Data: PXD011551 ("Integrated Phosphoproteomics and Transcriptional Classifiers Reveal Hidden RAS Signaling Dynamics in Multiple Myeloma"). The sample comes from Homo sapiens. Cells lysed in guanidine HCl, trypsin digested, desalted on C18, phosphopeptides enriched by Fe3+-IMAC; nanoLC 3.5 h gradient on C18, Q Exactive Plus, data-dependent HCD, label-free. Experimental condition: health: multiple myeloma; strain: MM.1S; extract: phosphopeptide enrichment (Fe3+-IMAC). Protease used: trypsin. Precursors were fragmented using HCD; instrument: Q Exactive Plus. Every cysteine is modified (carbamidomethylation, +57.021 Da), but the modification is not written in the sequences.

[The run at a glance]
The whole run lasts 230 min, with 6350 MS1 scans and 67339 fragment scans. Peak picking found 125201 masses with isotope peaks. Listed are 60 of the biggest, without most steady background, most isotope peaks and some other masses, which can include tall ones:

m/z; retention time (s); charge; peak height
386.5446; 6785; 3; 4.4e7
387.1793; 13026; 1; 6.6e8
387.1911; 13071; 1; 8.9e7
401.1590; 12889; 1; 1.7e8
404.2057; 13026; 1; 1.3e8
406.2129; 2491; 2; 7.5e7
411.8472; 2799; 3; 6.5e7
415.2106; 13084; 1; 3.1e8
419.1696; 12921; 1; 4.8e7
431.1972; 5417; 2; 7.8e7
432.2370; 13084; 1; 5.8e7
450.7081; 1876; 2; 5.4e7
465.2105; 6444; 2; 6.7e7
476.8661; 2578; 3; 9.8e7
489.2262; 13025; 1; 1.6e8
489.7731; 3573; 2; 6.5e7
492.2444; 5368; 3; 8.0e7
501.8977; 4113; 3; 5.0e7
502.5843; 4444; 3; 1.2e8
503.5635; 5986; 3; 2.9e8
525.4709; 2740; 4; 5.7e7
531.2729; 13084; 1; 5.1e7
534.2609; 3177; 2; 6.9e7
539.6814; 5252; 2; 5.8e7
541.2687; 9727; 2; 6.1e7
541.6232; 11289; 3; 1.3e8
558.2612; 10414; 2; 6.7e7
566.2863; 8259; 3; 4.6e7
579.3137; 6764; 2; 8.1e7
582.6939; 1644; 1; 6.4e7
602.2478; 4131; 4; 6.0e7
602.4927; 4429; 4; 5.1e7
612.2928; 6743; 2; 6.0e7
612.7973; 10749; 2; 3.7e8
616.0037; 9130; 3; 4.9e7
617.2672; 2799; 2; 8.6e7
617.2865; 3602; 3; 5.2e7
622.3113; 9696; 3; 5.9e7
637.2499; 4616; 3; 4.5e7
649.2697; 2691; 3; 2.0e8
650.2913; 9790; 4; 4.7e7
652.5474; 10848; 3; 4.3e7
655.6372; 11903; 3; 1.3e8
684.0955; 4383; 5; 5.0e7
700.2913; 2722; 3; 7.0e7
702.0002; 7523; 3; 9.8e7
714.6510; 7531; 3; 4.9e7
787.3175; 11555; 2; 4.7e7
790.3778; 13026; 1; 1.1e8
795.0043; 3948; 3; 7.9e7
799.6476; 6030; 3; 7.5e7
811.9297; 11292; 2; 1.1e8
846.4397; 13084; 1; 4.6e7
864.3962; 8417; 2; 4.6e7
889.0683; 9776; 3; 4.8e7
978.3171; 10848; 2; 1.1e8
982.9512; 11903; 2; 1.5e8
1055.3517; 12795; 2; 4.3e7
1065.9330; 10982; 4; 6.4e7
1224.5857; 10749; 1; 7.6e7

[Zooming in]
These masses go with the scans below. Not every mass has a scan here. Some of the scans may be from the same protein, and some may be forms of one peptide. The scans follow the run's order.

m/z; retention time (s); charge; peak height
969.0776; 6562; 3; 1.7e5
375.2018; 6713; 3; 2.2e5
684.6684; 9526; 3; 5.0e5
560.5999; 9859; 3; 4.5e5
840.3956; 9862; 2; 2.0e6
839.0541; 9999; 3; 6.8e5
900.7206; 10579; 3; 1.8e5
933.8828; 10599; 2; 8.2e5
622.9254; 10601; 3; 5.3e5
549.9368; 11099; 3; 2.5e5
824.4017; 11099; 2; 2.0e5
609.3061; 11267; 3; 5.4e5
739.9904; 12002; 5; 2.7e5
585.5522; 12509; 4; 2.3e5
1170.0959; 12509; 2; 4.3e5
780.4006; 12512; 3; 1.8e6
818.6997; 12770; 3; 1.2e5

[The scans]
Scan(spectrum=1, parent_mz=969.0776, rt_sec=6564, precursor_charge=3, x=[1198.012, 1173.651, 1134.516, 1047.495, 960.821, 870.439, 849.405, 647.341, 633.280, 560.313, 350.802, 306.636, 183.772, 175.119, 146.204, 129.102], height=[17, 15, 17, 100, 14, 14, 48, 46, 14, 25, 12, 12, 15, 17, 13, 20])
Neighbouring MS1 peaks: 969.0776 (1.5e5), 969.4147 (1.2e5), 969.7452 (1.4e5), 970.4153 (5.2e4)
Possible identities: {"QQNSGRMS(+79.97)PMGTASGSNSPTSDSASVQR": "30%", "QQNSGRMSPMGTASGSNS(+79.97)PTSDSASVQR": "10%", "QQNS(+79.97)GRMSPMGTASGSNSPTSDSASVQR": "5%", "QQNSGRMSPMGTAS(+79.97)GSNSPTSDSASVQR": "5%"}
From: AN1-type zinc finger protein 5 (ZFAND5, O76080), if the peptide is right
Ion assignments, assuming the first:
175.119 y1
560.313 y5
647.341 y6
849.405 y8
1047.495 y10
1134.516 y11

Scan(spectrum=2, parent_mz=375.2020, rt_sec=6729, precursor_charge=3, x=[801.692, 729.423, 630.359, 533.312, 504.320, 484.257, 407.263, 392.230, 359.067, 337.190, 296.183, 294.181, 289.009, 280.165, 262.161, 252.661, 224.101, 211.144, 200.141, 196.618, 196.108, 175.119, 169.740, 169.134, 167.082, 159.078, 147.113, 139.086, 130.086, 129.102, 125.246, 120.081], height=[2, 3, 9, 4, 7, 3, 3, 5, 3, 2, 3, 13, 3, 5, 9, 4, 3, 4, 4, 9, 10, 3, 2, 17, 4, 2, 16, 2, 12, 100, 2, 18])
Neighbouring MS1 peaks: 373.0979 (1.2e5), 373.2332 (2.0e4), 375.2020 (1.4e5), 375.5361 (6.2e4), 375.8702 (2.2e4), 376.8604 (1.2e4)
Possible identities: {"AKPVGS(+79.97)PLFK": "99%"}
From: PHD finger protein 3 (PHF3, Q92576)
Ion assignments:
147.113 y1
294.181 y2
407.263 y3
504.320 y4
252.661 y4 2+
200.141 b2
129.102 y1-H2O
130.086 y1-NH3
630.359 y6-H3PO4
729.423 y7-H3PO4
280.165 b3-NH3
120.081 imm(F)

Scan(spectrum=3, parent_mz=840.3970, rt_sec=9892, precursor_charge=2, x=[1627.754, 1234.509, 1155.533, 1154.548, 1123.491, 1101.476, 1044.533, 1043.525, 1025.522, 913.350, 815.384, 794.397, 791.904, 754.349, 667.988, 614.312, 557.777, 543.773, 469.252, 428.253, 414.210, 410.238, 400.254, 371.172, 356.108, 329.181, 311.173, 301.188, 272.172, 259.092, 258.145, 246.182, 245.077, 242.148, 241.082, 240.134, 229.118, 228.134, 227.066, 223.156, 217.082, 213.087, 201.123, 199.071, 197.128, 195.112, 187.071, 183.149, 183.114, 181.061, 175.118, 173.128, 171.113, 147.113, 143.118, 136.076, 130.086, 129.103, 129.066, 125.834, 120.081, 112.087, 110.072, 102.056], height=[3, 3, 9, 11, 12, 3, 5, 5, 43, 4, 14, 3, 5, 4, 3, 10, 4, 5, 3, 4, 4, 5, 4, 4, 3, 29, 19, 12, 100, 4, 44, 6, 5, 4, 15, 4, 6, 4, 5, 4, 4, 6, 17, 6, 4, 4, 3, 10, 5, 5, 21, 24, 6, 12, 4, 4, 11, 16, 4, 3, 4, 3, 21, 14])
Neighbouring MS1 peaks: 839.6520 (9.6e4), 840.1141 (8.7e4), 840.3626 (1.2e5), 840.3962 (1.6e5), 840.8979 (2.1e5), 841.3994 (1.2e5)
Possible identities: {"SLGAVEPICSVNT(+79.97)PR": "95%"}
From: Tyrosine-protein phosphatase non-receptor type 7 (PTPN7, P35236)
Ion assignments:
175.118 y1
272.172 y2
913.350 y7
1123.491 y9
201.123 b2
258.145 b3
329.181 b4
428.253 b5
469.252 y4-H3PO4
815.384 y7-H3PO4
1025.522 y9-H3PO4
1154.548 y10-H3PO4
1234.509 y10-H2O
183.114 b2-H2O
240.134 b3-H2O
311.173 b4-H2O
410.238 b5-H2O
173.128 a2
301.188 a4
400.254 a5
129.066 int. GA
143.118 int. LG-CO
171.113 int. LG
228.134 int. GAV
229.118 int. VE
242.148 int. LGA
371.172 int. PIC
102.056 imm(E)
112.087 imm(R-NH3)

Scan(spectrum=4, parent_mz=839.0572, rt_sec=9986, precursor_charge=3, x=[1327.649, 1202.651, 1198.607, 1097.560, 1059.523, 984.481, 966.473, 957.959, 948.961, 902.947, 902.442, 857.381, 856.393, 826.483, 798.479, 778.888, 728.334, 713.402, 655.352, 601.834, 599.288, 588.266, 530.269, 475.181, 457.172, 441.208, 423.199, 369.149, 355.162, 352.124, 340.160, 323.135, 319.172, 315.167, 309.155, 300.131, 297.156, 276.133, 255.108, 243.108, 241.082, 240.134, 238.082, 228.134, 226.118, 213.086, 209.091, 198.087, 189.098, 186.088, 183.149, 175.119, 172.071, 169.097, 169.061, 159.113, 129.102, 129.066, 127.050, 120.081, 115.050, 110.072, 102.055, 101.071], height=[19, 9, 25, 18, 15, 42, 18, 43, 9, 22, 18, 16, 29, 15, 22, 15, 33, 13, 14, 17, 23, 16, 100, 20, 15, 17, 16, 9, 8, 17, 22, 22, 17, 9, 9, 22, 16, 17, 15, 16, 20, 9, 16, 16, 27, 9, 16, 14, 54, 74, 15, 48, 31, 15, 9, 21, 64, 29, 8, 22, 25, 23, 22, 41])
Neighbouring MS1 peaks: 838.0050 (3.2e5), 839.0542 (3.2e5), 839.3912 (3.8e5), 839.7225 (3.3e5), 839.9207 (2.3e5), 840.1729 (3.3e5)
Possible identities: {"GGGQSVQFTDIETLKQES(+79.97)PNGSR": "99%"}
From: Isoform 2 of Kinesin-like protein KIF23 (KIF23, Q02241-2) (or a close relative)
Ion assignments:
175.119 y1
319.172 y3
530.269 y5
115.050 b2
172.071 b3
300.131 b4
599.288 y6-H3PO4
728.334 y7-H3PO4
856.393 y8-H3PO4
984.481 y9-H3PO4
902.442 y16-H3PO4 2+
966.473 y17-H3PO4 2+
1059.523 y19-H3PO4 2+
369.149 b5-H2O
243.108 int. GGQ
297.156 int. QSV-H2O
315.167 int. QSV
101.071 imm(Q)
102.055 imm(E)
120.081 imm(F)
902.947 y16-H3PO4 2+ M+1

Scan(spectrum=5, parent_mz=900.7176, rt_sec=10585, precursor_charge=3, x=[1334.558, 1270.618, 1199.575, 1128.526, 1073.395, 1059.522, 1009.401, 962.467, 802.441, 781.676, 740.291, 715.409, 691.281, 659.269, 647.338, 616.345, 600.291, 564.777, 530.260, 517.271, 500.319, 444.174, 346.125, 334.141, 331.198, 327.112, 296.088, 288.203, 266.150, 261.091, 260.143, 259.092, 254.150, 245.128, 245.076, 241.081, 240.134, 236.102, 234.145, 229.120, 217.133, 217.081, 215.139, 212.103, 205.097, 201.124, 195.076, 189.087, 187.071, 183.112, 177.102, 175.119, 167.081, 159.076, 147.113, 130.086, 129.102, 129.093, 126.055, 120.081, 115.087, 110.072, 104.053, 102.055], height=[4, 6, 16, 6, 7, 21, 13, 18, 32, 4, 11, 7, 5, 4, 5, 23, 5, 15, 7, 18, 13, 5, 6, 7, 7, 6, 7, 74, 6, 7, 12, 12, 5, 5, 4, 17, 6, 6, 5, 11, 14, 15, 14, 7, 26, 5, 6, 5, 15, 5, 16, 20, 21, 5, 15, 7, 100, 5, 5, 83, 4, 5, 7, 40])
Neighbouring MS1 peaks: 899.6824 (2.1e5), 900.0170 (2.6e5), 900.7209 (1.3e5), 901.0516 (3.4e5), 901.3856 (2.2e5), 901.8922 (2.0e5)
Possible identities: {"MKPPAACAGDM(+15.99)ADAAS(+79.97)PCSVVNDLR": "95%", "M(+15.99)KPPAACAGDMADAAS(+79.97)PCSVVNDLR": "5%"}
From: Thimet oligopeptidase (THOP1, P52888)
Ion assignments, assuming the first:
175.119 y1
288.203 y2
517.271 y4
616.345 y5
715.409 y6
802.441 y7
962.467 y8
1059.522 y9
530.260 y9 2+
260.143 b2
564.777 y10-H3PO4 2+
1199.575 y11-H3PO4
600.291 y11-H3PO4 2+
1270.618 y12-H3PO4
240.134 int. PAA
266.150 int. PPA
104.053 imm(M)

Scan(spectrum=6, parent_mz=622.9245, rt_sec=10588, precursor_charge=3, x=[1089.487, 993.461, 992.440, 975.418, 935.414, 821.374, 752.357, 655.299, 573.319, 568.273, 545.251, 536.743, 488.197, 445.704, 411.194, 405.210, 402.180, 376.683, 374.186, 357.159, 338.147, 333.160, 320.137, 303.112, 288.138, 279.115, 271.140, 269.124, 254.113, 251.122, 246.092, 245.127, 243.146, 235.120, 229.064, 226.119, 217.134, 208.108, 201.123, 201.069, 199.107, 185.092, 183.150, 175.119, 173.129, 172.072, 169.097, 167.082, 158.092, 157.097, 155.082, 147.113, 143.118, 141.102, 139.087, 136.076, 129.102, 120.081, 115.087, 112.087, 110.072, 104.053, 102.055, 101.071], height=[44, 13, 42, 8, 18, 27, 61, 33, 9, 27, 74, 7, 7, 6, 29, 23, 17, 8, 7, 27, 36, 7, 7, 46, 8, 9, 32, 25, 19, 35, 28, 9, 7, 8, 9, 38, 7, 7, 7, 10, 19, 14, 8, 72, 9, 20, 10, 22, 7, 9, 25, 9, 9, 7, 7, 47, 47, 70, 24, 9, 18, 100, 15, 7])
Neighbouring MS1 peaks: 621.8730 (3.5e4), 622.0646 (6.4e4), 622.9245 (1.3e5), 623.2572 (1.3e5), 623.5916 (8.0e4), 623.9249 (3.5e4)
Possible identities: {"MNGVMFPGNS(+79.97)PSYTER": "99%"}
From: Serine/threonine-protein phosphatase 4 regulatory subunit 2 (PPP4R2, Q9NY27)
Ion assignments:
175.119 y1
405.210 y3
568.273 y4
655.299 y5
752.357 y6
376.683 y6 2+
246.092 b2
303.112 b3
402.180 b4
158.092 y1-NH3
821.374 y7-H3PO4
411.194 y7-H3PO4 2+
935.414 y8-H3PO4
992.440 y9-H3PO4
1089.487 y10-H3PO4
545.251 y10-H3PO4 2+
229.064 b2-NH3
374.186 a4
129.102 int. GV-CO
155.082 int. PG
157.097 int. GV
167.082 int. PS-H2O
172.072 int. NG
185.092 int. PS
217.134 int. FP-CO
245.127 int. FP
251.122 int. MF-CO
269.124 int. PGN
271.140 int. NGV
279.115 int. MF
288.138 int. GVM
102.055 imm(E)
104.053 imm(M)
112.087 imm(R-NH3)
120.081 imm(F)
136.076 imm(Y)

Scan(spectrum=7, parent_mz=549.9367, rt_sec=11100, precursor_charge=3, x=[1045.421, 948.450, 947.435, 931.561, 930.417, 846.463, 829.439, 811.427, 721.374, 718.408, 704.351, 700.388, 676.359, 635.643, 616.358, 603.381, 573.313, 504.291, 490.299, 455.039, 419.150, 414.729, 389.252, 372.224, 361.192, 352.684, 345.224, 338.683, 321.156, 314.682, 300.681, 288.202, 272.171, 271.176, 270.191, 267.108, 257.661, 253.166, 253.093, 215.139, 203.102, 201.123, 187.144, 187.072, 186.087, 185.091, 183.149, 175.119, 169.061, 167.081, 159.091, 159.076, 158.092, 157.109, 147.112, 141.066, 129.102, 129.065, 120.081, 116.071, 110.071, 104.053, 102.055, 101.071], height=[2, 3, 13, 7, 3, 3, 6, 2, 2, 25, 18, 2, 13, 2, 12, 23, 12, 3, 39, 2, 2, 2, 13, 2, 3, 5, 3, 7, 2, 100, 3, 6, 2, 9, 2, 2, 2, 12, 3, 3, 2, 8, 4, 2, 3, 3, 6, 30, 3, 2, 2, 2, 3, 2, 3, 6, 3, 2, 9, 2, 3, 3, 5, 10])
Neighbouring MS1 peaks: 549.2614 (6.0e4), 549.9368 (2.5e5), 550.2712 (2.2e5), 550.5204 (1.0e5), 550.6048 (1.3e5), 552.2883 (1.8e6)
Possible identities: {"LRSFS(+79.97)MQDLTTIR": "95%"}
From: Receptor expression-enhancing protein 1 (REEP1, Q9H902)
Ion assignments:
175.119 y1
288.202 y2
389.252 y3
490.299 y4
603.381 y5
718.408 y6
846.463 y7
270.191 b2
504.291 b4
1045.421 b8
157.109 y1-H2O
158.092 y1-NH3
271.176 y2-NH3
372.224 y3-NH3
700.388 y6-H2O
829.439 y7-NH3
414.729 y7-H2O 2+
253.166 b2-NH3
573.313 b5-H3PO4
704.351 b6-H3PO4
352.684 b6-H3PO4 2+
947.435 b8-H3PO4
185.091 int. TT-H2O
187.144 int. LT-CO
203.102 int. TT
215.139 int. LT
101.071 imm(Q)
104.053 imm(M)
120.081 imm(F)

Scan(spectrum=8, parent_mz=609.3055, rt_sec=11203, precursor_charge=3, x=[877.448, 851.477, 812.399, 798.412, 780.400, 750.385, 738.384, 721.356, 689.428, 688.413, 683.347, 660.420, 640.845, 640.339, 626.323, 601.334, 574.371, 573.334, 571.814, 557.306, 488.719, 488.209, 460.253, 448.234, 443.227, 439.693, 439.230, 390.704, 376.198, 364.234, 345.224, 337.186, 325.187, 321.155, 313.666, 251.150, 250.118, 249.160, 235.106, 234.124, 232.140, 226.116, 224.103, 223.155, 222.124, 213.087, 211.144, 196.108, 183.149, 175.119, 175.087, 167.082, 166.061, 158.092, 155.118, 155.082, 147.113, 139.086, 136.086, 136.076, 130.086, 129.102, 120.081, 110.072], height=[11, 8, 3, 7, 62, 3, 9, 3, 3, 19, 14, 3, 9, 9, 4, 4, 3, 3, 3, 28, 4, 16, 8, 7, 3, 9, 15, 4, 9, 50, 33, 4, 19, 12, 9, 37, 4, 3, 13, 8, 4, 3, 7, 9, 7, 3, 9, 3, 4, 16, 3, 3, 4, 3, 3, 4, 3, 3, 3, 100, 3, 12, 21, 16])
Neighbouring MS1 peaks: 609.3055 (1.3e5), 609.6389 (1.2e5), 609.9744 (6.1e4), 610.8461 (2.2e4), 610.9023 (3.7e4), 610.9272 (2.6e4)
Possible identities: {"IHLPLNYPPGS(+79.97)PDLGR": "99%"}
From: Protocadherin-1 (PCDH1, Q08174)
Ion assignments:
175.119 y1
232.140 y2
345.224 y3
460.253 y4
557.306 y5
439.693 y8 2+
251.150 b2
364.234 b3
574.371 b5
688.413 b6
851.477 b7
158.092 y1-NH3
443.227 y4-NH3
626.323 y6-H3PO4
313.666 y6-H3PO4 2+
683.347 y7-H3PO4
780.400 y8-H3PO4
390.704 y8-H3PO4 2+
877.448 y9-H3PO4
439.230 y9-H3PO4 2+
223.155 a2
660.420 a6
155.082 int. PG
183.149 int. LP-CO
211.144 int. LP
213.087 int. PD
325.187 int. PLN
110.072 imm(H)
136.076 imm(Y)

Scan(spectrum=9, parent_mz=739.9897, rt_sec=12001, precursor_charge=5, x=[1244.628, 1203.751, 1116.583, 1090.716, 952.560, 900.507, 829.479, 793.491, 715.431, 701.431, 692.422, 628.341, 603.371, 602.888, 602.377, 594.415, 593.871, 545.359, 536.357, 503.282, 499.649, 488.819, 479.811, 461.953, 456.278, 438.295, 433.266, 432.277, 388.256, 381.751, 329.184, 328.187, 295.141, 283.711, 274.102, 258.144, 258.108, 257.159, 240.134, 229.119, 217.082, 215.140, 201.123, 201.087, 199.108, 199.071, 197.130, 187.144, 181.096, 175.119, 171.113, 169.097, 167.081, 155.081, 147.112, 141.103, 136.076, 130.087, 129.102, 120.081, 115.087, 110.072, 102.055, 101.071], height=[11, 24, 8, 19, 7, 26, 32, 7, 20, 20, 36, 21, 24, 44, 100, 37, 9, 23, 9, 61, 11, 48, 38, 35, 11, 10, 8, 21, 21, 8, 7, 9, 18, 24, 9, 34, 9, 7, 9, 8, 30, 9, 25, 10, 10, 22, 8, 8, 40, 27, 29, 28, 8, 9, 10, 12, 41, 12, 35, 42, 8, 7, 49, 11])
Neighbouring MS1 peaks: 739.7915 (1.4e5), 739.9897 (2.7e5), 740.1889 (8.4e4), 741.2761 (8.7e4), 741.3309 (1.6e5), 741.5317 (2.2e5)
Possible identities: {"RKPVLPALTINPTIAEGPS(+79.97)PTSEGASEANLVDLQK via the M+2 peak": "70%", "RKPVLPALTINPTIAEGPSPTS(+79.97)EGASEANLVDLQK via the M+2 peak": "10%", "RKPVLPALTINPTIAEGPSPT(+79.97)SEGASEANLVDLQK via the M+2 peak": "5%"}
From: Dual specificity mitogen-activated protein kinase kinase 2 (MAP2K2, P36507)
Ion assignments, assuming the first:
147.112 y1
388.256 y3
503.282 y4
715.431 y6
829.479 y7
900.507 y8
1116.583 y10
1244.628 y12
594.415 b5
381.751 b7 2+
438.295 b8 2+
488.819 b9 2+
545.359 b10 2+
1203.751 b11
602.377 b11 2+
701.431 b13 2+
793.491 b15 2+
129.102 y1-H2O
130.087 y1-NH3
257.159 y2-H2O
258.144 y2-NH3
479.811 b9-H2O 2+
536.357 b10-H2O 2+
593.871 b11-NH3 2+
692.422 b13-H2O 2+
141.103 int. PA-CO
155.081 int. GP
169.097 int. PA
171.113 int. PT-CO
181.096 int. PT-H2O
187.144 int. LT-CO
197.130 int. PV
199.071 int. SE-H2O
199.108 int. PT
201.087 int. AE
201.123 int. DL-CO
215.140 int. LT
217.082 int. SE
229.119 int. DL
258.108 int. AEG
274.102 int. SEG
328.187 int. LVD
101.071 imm(Q)
102.055 imm(E)

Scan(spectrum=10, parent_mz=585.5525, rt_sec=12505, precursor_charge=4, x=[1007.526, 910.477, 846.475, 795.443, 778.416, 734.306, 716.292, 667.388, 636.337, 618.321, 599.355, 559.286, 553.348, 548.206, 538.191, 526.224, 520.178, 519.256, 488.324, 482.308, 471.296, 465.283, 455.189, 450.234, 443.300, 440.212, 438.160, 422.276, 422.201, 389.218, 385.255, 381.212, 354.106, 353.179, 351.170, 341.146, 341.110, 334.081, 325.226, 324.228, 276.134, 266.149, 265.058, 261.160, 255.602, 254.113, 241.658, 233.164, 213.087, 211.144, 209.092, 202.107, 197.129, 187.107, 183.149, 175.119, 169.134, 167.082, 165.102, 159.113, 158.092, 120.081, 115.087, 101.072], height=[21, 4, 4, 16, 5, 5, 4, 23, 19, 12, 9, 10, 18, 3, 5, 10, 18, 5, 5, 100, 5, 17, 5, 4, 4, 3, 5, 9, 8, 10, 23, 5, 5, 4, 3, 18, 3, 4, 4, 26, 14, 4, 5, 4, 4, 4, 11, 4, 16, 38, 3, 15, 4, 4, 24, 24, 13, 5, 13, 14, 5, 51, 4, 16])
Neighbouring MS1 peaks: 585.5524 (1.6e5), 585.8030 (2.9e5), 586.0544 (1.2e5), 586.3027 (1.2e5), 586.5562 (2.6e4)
Possible identities: {"SVS(+79.97)PSPVPLLFQPDQNAPPIR": "95%"}
From: Isoform 2 of Kinesin-like protein KIF23 (KIF23, Q02241-2) (or a close relative)
Ion assignments:
175.119 y1
385.255 y3
482.308 y4
241.658 y4 2+
553.348 y5
667.388 y6
795.443 y7
910.477 y8
1007.526 y9
187.107 b2
354.106 b3
538.191 b5
734.306 b7
158.092 y1-NH3
465.283 y4-NH3
778.416 y7-NH3
559.286 y10-H2O 2+
353.179 b4-H3PO4
440.212 b5-H3PO4
520.178 b5-H2O
636.337 b7-H3PO4
846.475 b9-H3PO4
159.113 a2
169.134 int. PV-CO
183.149 int. PL-CO
197.129 int. PV
211.144 int. PL
213.087 int. PD
233.164 int. LF-CO
261.160 int. LF
265.058 int. S(+79.97)P
266.149 int. APP
276.134 int. FQ
324.228 int. PLL
341.146 int. QPD
381.212 int. PSPV
389.218 int. LFQ
455.189 int. PDQN
471.296 int. PLLF
526.224 int. PDQNA
599.355 int. PLLFQ
101.072 imm(Q)
120.081 imm(F)

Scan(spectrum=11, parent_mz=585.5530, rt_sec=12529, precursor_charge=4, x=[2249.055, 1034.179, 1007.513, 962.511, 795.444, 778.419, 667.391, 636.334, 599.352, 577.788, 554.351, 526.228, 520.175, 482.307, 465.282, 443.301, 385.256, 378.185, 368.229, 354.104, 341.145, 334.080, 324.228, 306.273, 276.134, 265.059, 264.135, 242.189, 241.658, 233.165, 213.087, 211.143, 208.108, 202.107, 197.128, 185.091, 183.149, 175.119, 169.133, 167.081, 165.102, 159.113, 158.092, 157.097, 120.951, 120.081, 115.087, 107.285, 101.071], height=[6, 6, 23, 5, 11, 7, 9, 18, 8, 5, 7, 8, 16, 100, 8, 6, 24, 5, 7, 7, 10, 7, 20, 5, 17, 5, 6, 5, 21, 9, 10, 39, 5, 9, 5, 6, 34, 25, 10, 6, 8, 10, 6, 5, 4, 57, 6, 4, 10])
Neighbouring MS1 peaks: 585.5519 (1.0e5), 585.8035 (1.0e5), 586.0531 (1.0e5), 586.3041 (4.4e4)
The same precursor as scan 10 and at about the same time. Shared peaks include scan 10's b3, y1, y3, y4, y4 2+, y6, y7 and y9.
Possible identities: {"SVS(+79.97)PSPVPLLFQPDQNAPPIR": "50%", "S(+79.97)VSPSPVPLLFQPDQNAPPIR": "35%", "SVSPS(+79.97)PVPLLFQPDQNAPPIR": "5%"}
From: Isoform 2 of Kinesin-like protein KIF23 (KIF23, Q02241-2) (or a close relative)
Ion assignments, assuming the first:
175.119 y1
385.256 y3
482.307 y4
241.658 y4 2+
667.391 y6
795.444 y7
1007.513 y9
354.104 b3
158.092 y1-NH3
368.229 y3-NH3
465.282 y4-NH3
778.419 y7-NH3
520.175 b5-H2O
636.334 b7-H3PO4
159.113 a2
157.097 int. PS-CO
167.081 int. PS-H2O
169.133 int. PV-CO
183.149 int. PL-CO
185.091 int. PS
197.128 int. PV
211.143 int. PL
213.087 int. PD
265.059 int. S(+79.97)P
276.134 int. FQ
324.228 int. PLL
341.145 int. QPD
526.228 int. PDQNA
599.352 int. PLLFQ
101.071 imm(Q)
120.081 imm(F)

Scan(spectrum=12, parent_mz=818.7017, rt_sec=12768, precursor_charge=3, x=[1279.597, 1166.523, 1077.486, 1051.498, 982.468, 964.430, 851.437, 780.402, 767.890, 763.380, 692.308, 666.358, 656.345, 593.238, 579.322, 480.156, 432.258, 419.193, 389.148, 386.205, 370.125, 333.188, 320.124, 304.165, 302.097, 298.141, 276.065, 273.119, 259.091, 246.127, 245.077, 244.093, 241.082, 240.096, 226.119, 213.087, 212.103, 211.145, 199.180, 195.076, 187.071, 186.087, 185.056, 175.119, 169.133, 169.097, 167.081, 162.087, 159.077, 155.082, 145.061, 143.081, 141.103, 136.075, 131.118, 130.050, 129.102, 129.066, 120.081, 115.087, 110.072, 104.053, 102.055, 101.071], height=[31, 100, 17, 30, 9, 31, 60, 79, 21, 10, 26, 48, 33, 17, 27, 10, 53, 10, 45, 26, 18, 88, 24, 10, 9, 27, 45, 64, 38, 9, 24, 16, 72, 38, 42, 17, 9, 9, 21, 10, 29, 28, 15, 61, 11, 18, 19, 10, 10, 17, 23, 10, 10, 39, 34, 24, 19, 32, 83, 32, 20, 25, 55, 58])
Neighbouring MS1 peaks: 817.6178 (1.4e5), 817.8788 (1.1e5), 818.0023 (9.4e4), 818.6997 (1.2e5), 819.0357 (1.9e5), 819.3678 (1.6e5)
Possible identities: {"LCDFGVSGQLIDS(+79.97)MANSFVGTR": "99%"}
From: Dual specificity mitogen-activated protein kinase kinase 2 (MAP2K2, P36507) (or a close relative)
Ion assignments:
175.119 y1
333.188 y3
432.258 y4
579.322 y5
666.358 y6
780.402 y7
851.437 y8
982.468 y9
389.148 b3
593.238 b5
692.308 b6
964.430 b9
763.380 y7-NH3
1051.498 y10-H3PO4
1166.523 y11-H3PO4
1279.597 y12-H3PO4
246.127 a2
145.061 int. SG
159.077 int. GT
186.087 int. GQ
273.119 int. SGQ
276.065 int. CD
304.165 int. FGV
320.124 int. DFG
386.205 int. SGQL
419.193 int. DFGV
480.156 int. CDFG
101.071 imm(Q)
104.053 imm(M)
120.081 imm(F)

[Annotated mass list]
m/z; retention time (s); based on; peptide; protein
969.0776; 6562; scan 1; QQNSGRMS(+79.97)PMGTASGSNSPTSDSASVQR (only a guess); ZFAND5, if the peptide is right
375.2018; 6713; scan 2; AKPVGS(+79.97)PLFK; PHF3
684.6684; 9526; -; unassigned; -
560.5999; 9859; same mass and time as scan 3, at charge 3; SLGAVEPICSVNT(+79.97)PR; PTPN7
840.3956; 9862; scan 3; SLGAVEPICSVNT(+79.97)PR; PTPN7
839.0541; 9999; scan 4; GGGQSVQFTDIETLKQES(+79.97)PNGSR; KIF23 (or a close relative)
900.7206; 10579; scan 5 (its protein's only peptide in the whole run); MKPPAACAGDM(+15.99)ADAAS(+79.97)PCSVVNDLR (site uncertain); THOP1 (rests on one peptide)
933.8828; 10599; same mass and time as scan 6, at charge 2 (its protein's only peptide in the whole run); MNGVMFPGNS(+79.97)PSYTER; PPP4R2 (rests on one peptide)
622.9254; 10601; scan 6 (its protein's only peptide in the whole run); MNGVMFPGNS(+79.97)PSYTER; PPP4R2 (rests on one peptide)
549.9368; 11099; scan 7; LRSFS(+79.97)MQDLTTIR; REEP1
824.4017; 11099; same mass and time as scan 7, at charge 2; LRSFS(+79.97)MQDLTTIR; REEP1
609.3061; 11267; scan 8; IHLPLNYPPGS(+79.97)PDLGR; PCDH1
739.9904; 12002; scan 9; RKPVLPALTINPTIAEGPS(+79.97)PTSEGASEANLVDLQK via the M+2 peak (site uncertain); MAP2K2
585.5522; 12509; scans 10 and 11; SVS(+79.97)PSPVPLLFQPDQNAPPIR; KIF23 (or a close relative)
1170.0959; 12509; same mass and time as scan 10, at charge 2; SVS(+79.97)PSPVPLLFQPDQNAPPIR; KIF23 (or a close relative)
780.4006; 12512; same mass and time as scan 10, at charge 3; SVS(+79.97)PSPVPLLFQPDQNAPPIR; KIF23 (or a close relative)
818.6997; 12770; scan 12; LCDFGVSGQLIDS(+79.97)MANSFVGTR; MAP2K2 (or a close relative)

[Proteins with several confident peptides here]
- Scans 4, 10 and 11: 2 peptides of Isoform 2 of Kinesin-like protein KIF23 (KIF23, Q02241-2). These scans cover residues 682-702 and 781-803 of its 856 residues. Each could also come from a close relative.
- Scans 9 and 12: 2 peptides of Dual specificity mitogen-activated protein kinase kinase 2 (MAP2K2, P36507). These scans cover residues 5-39 and 210-231 of its 400 residues. 1 of the peptides could also come from a close relative.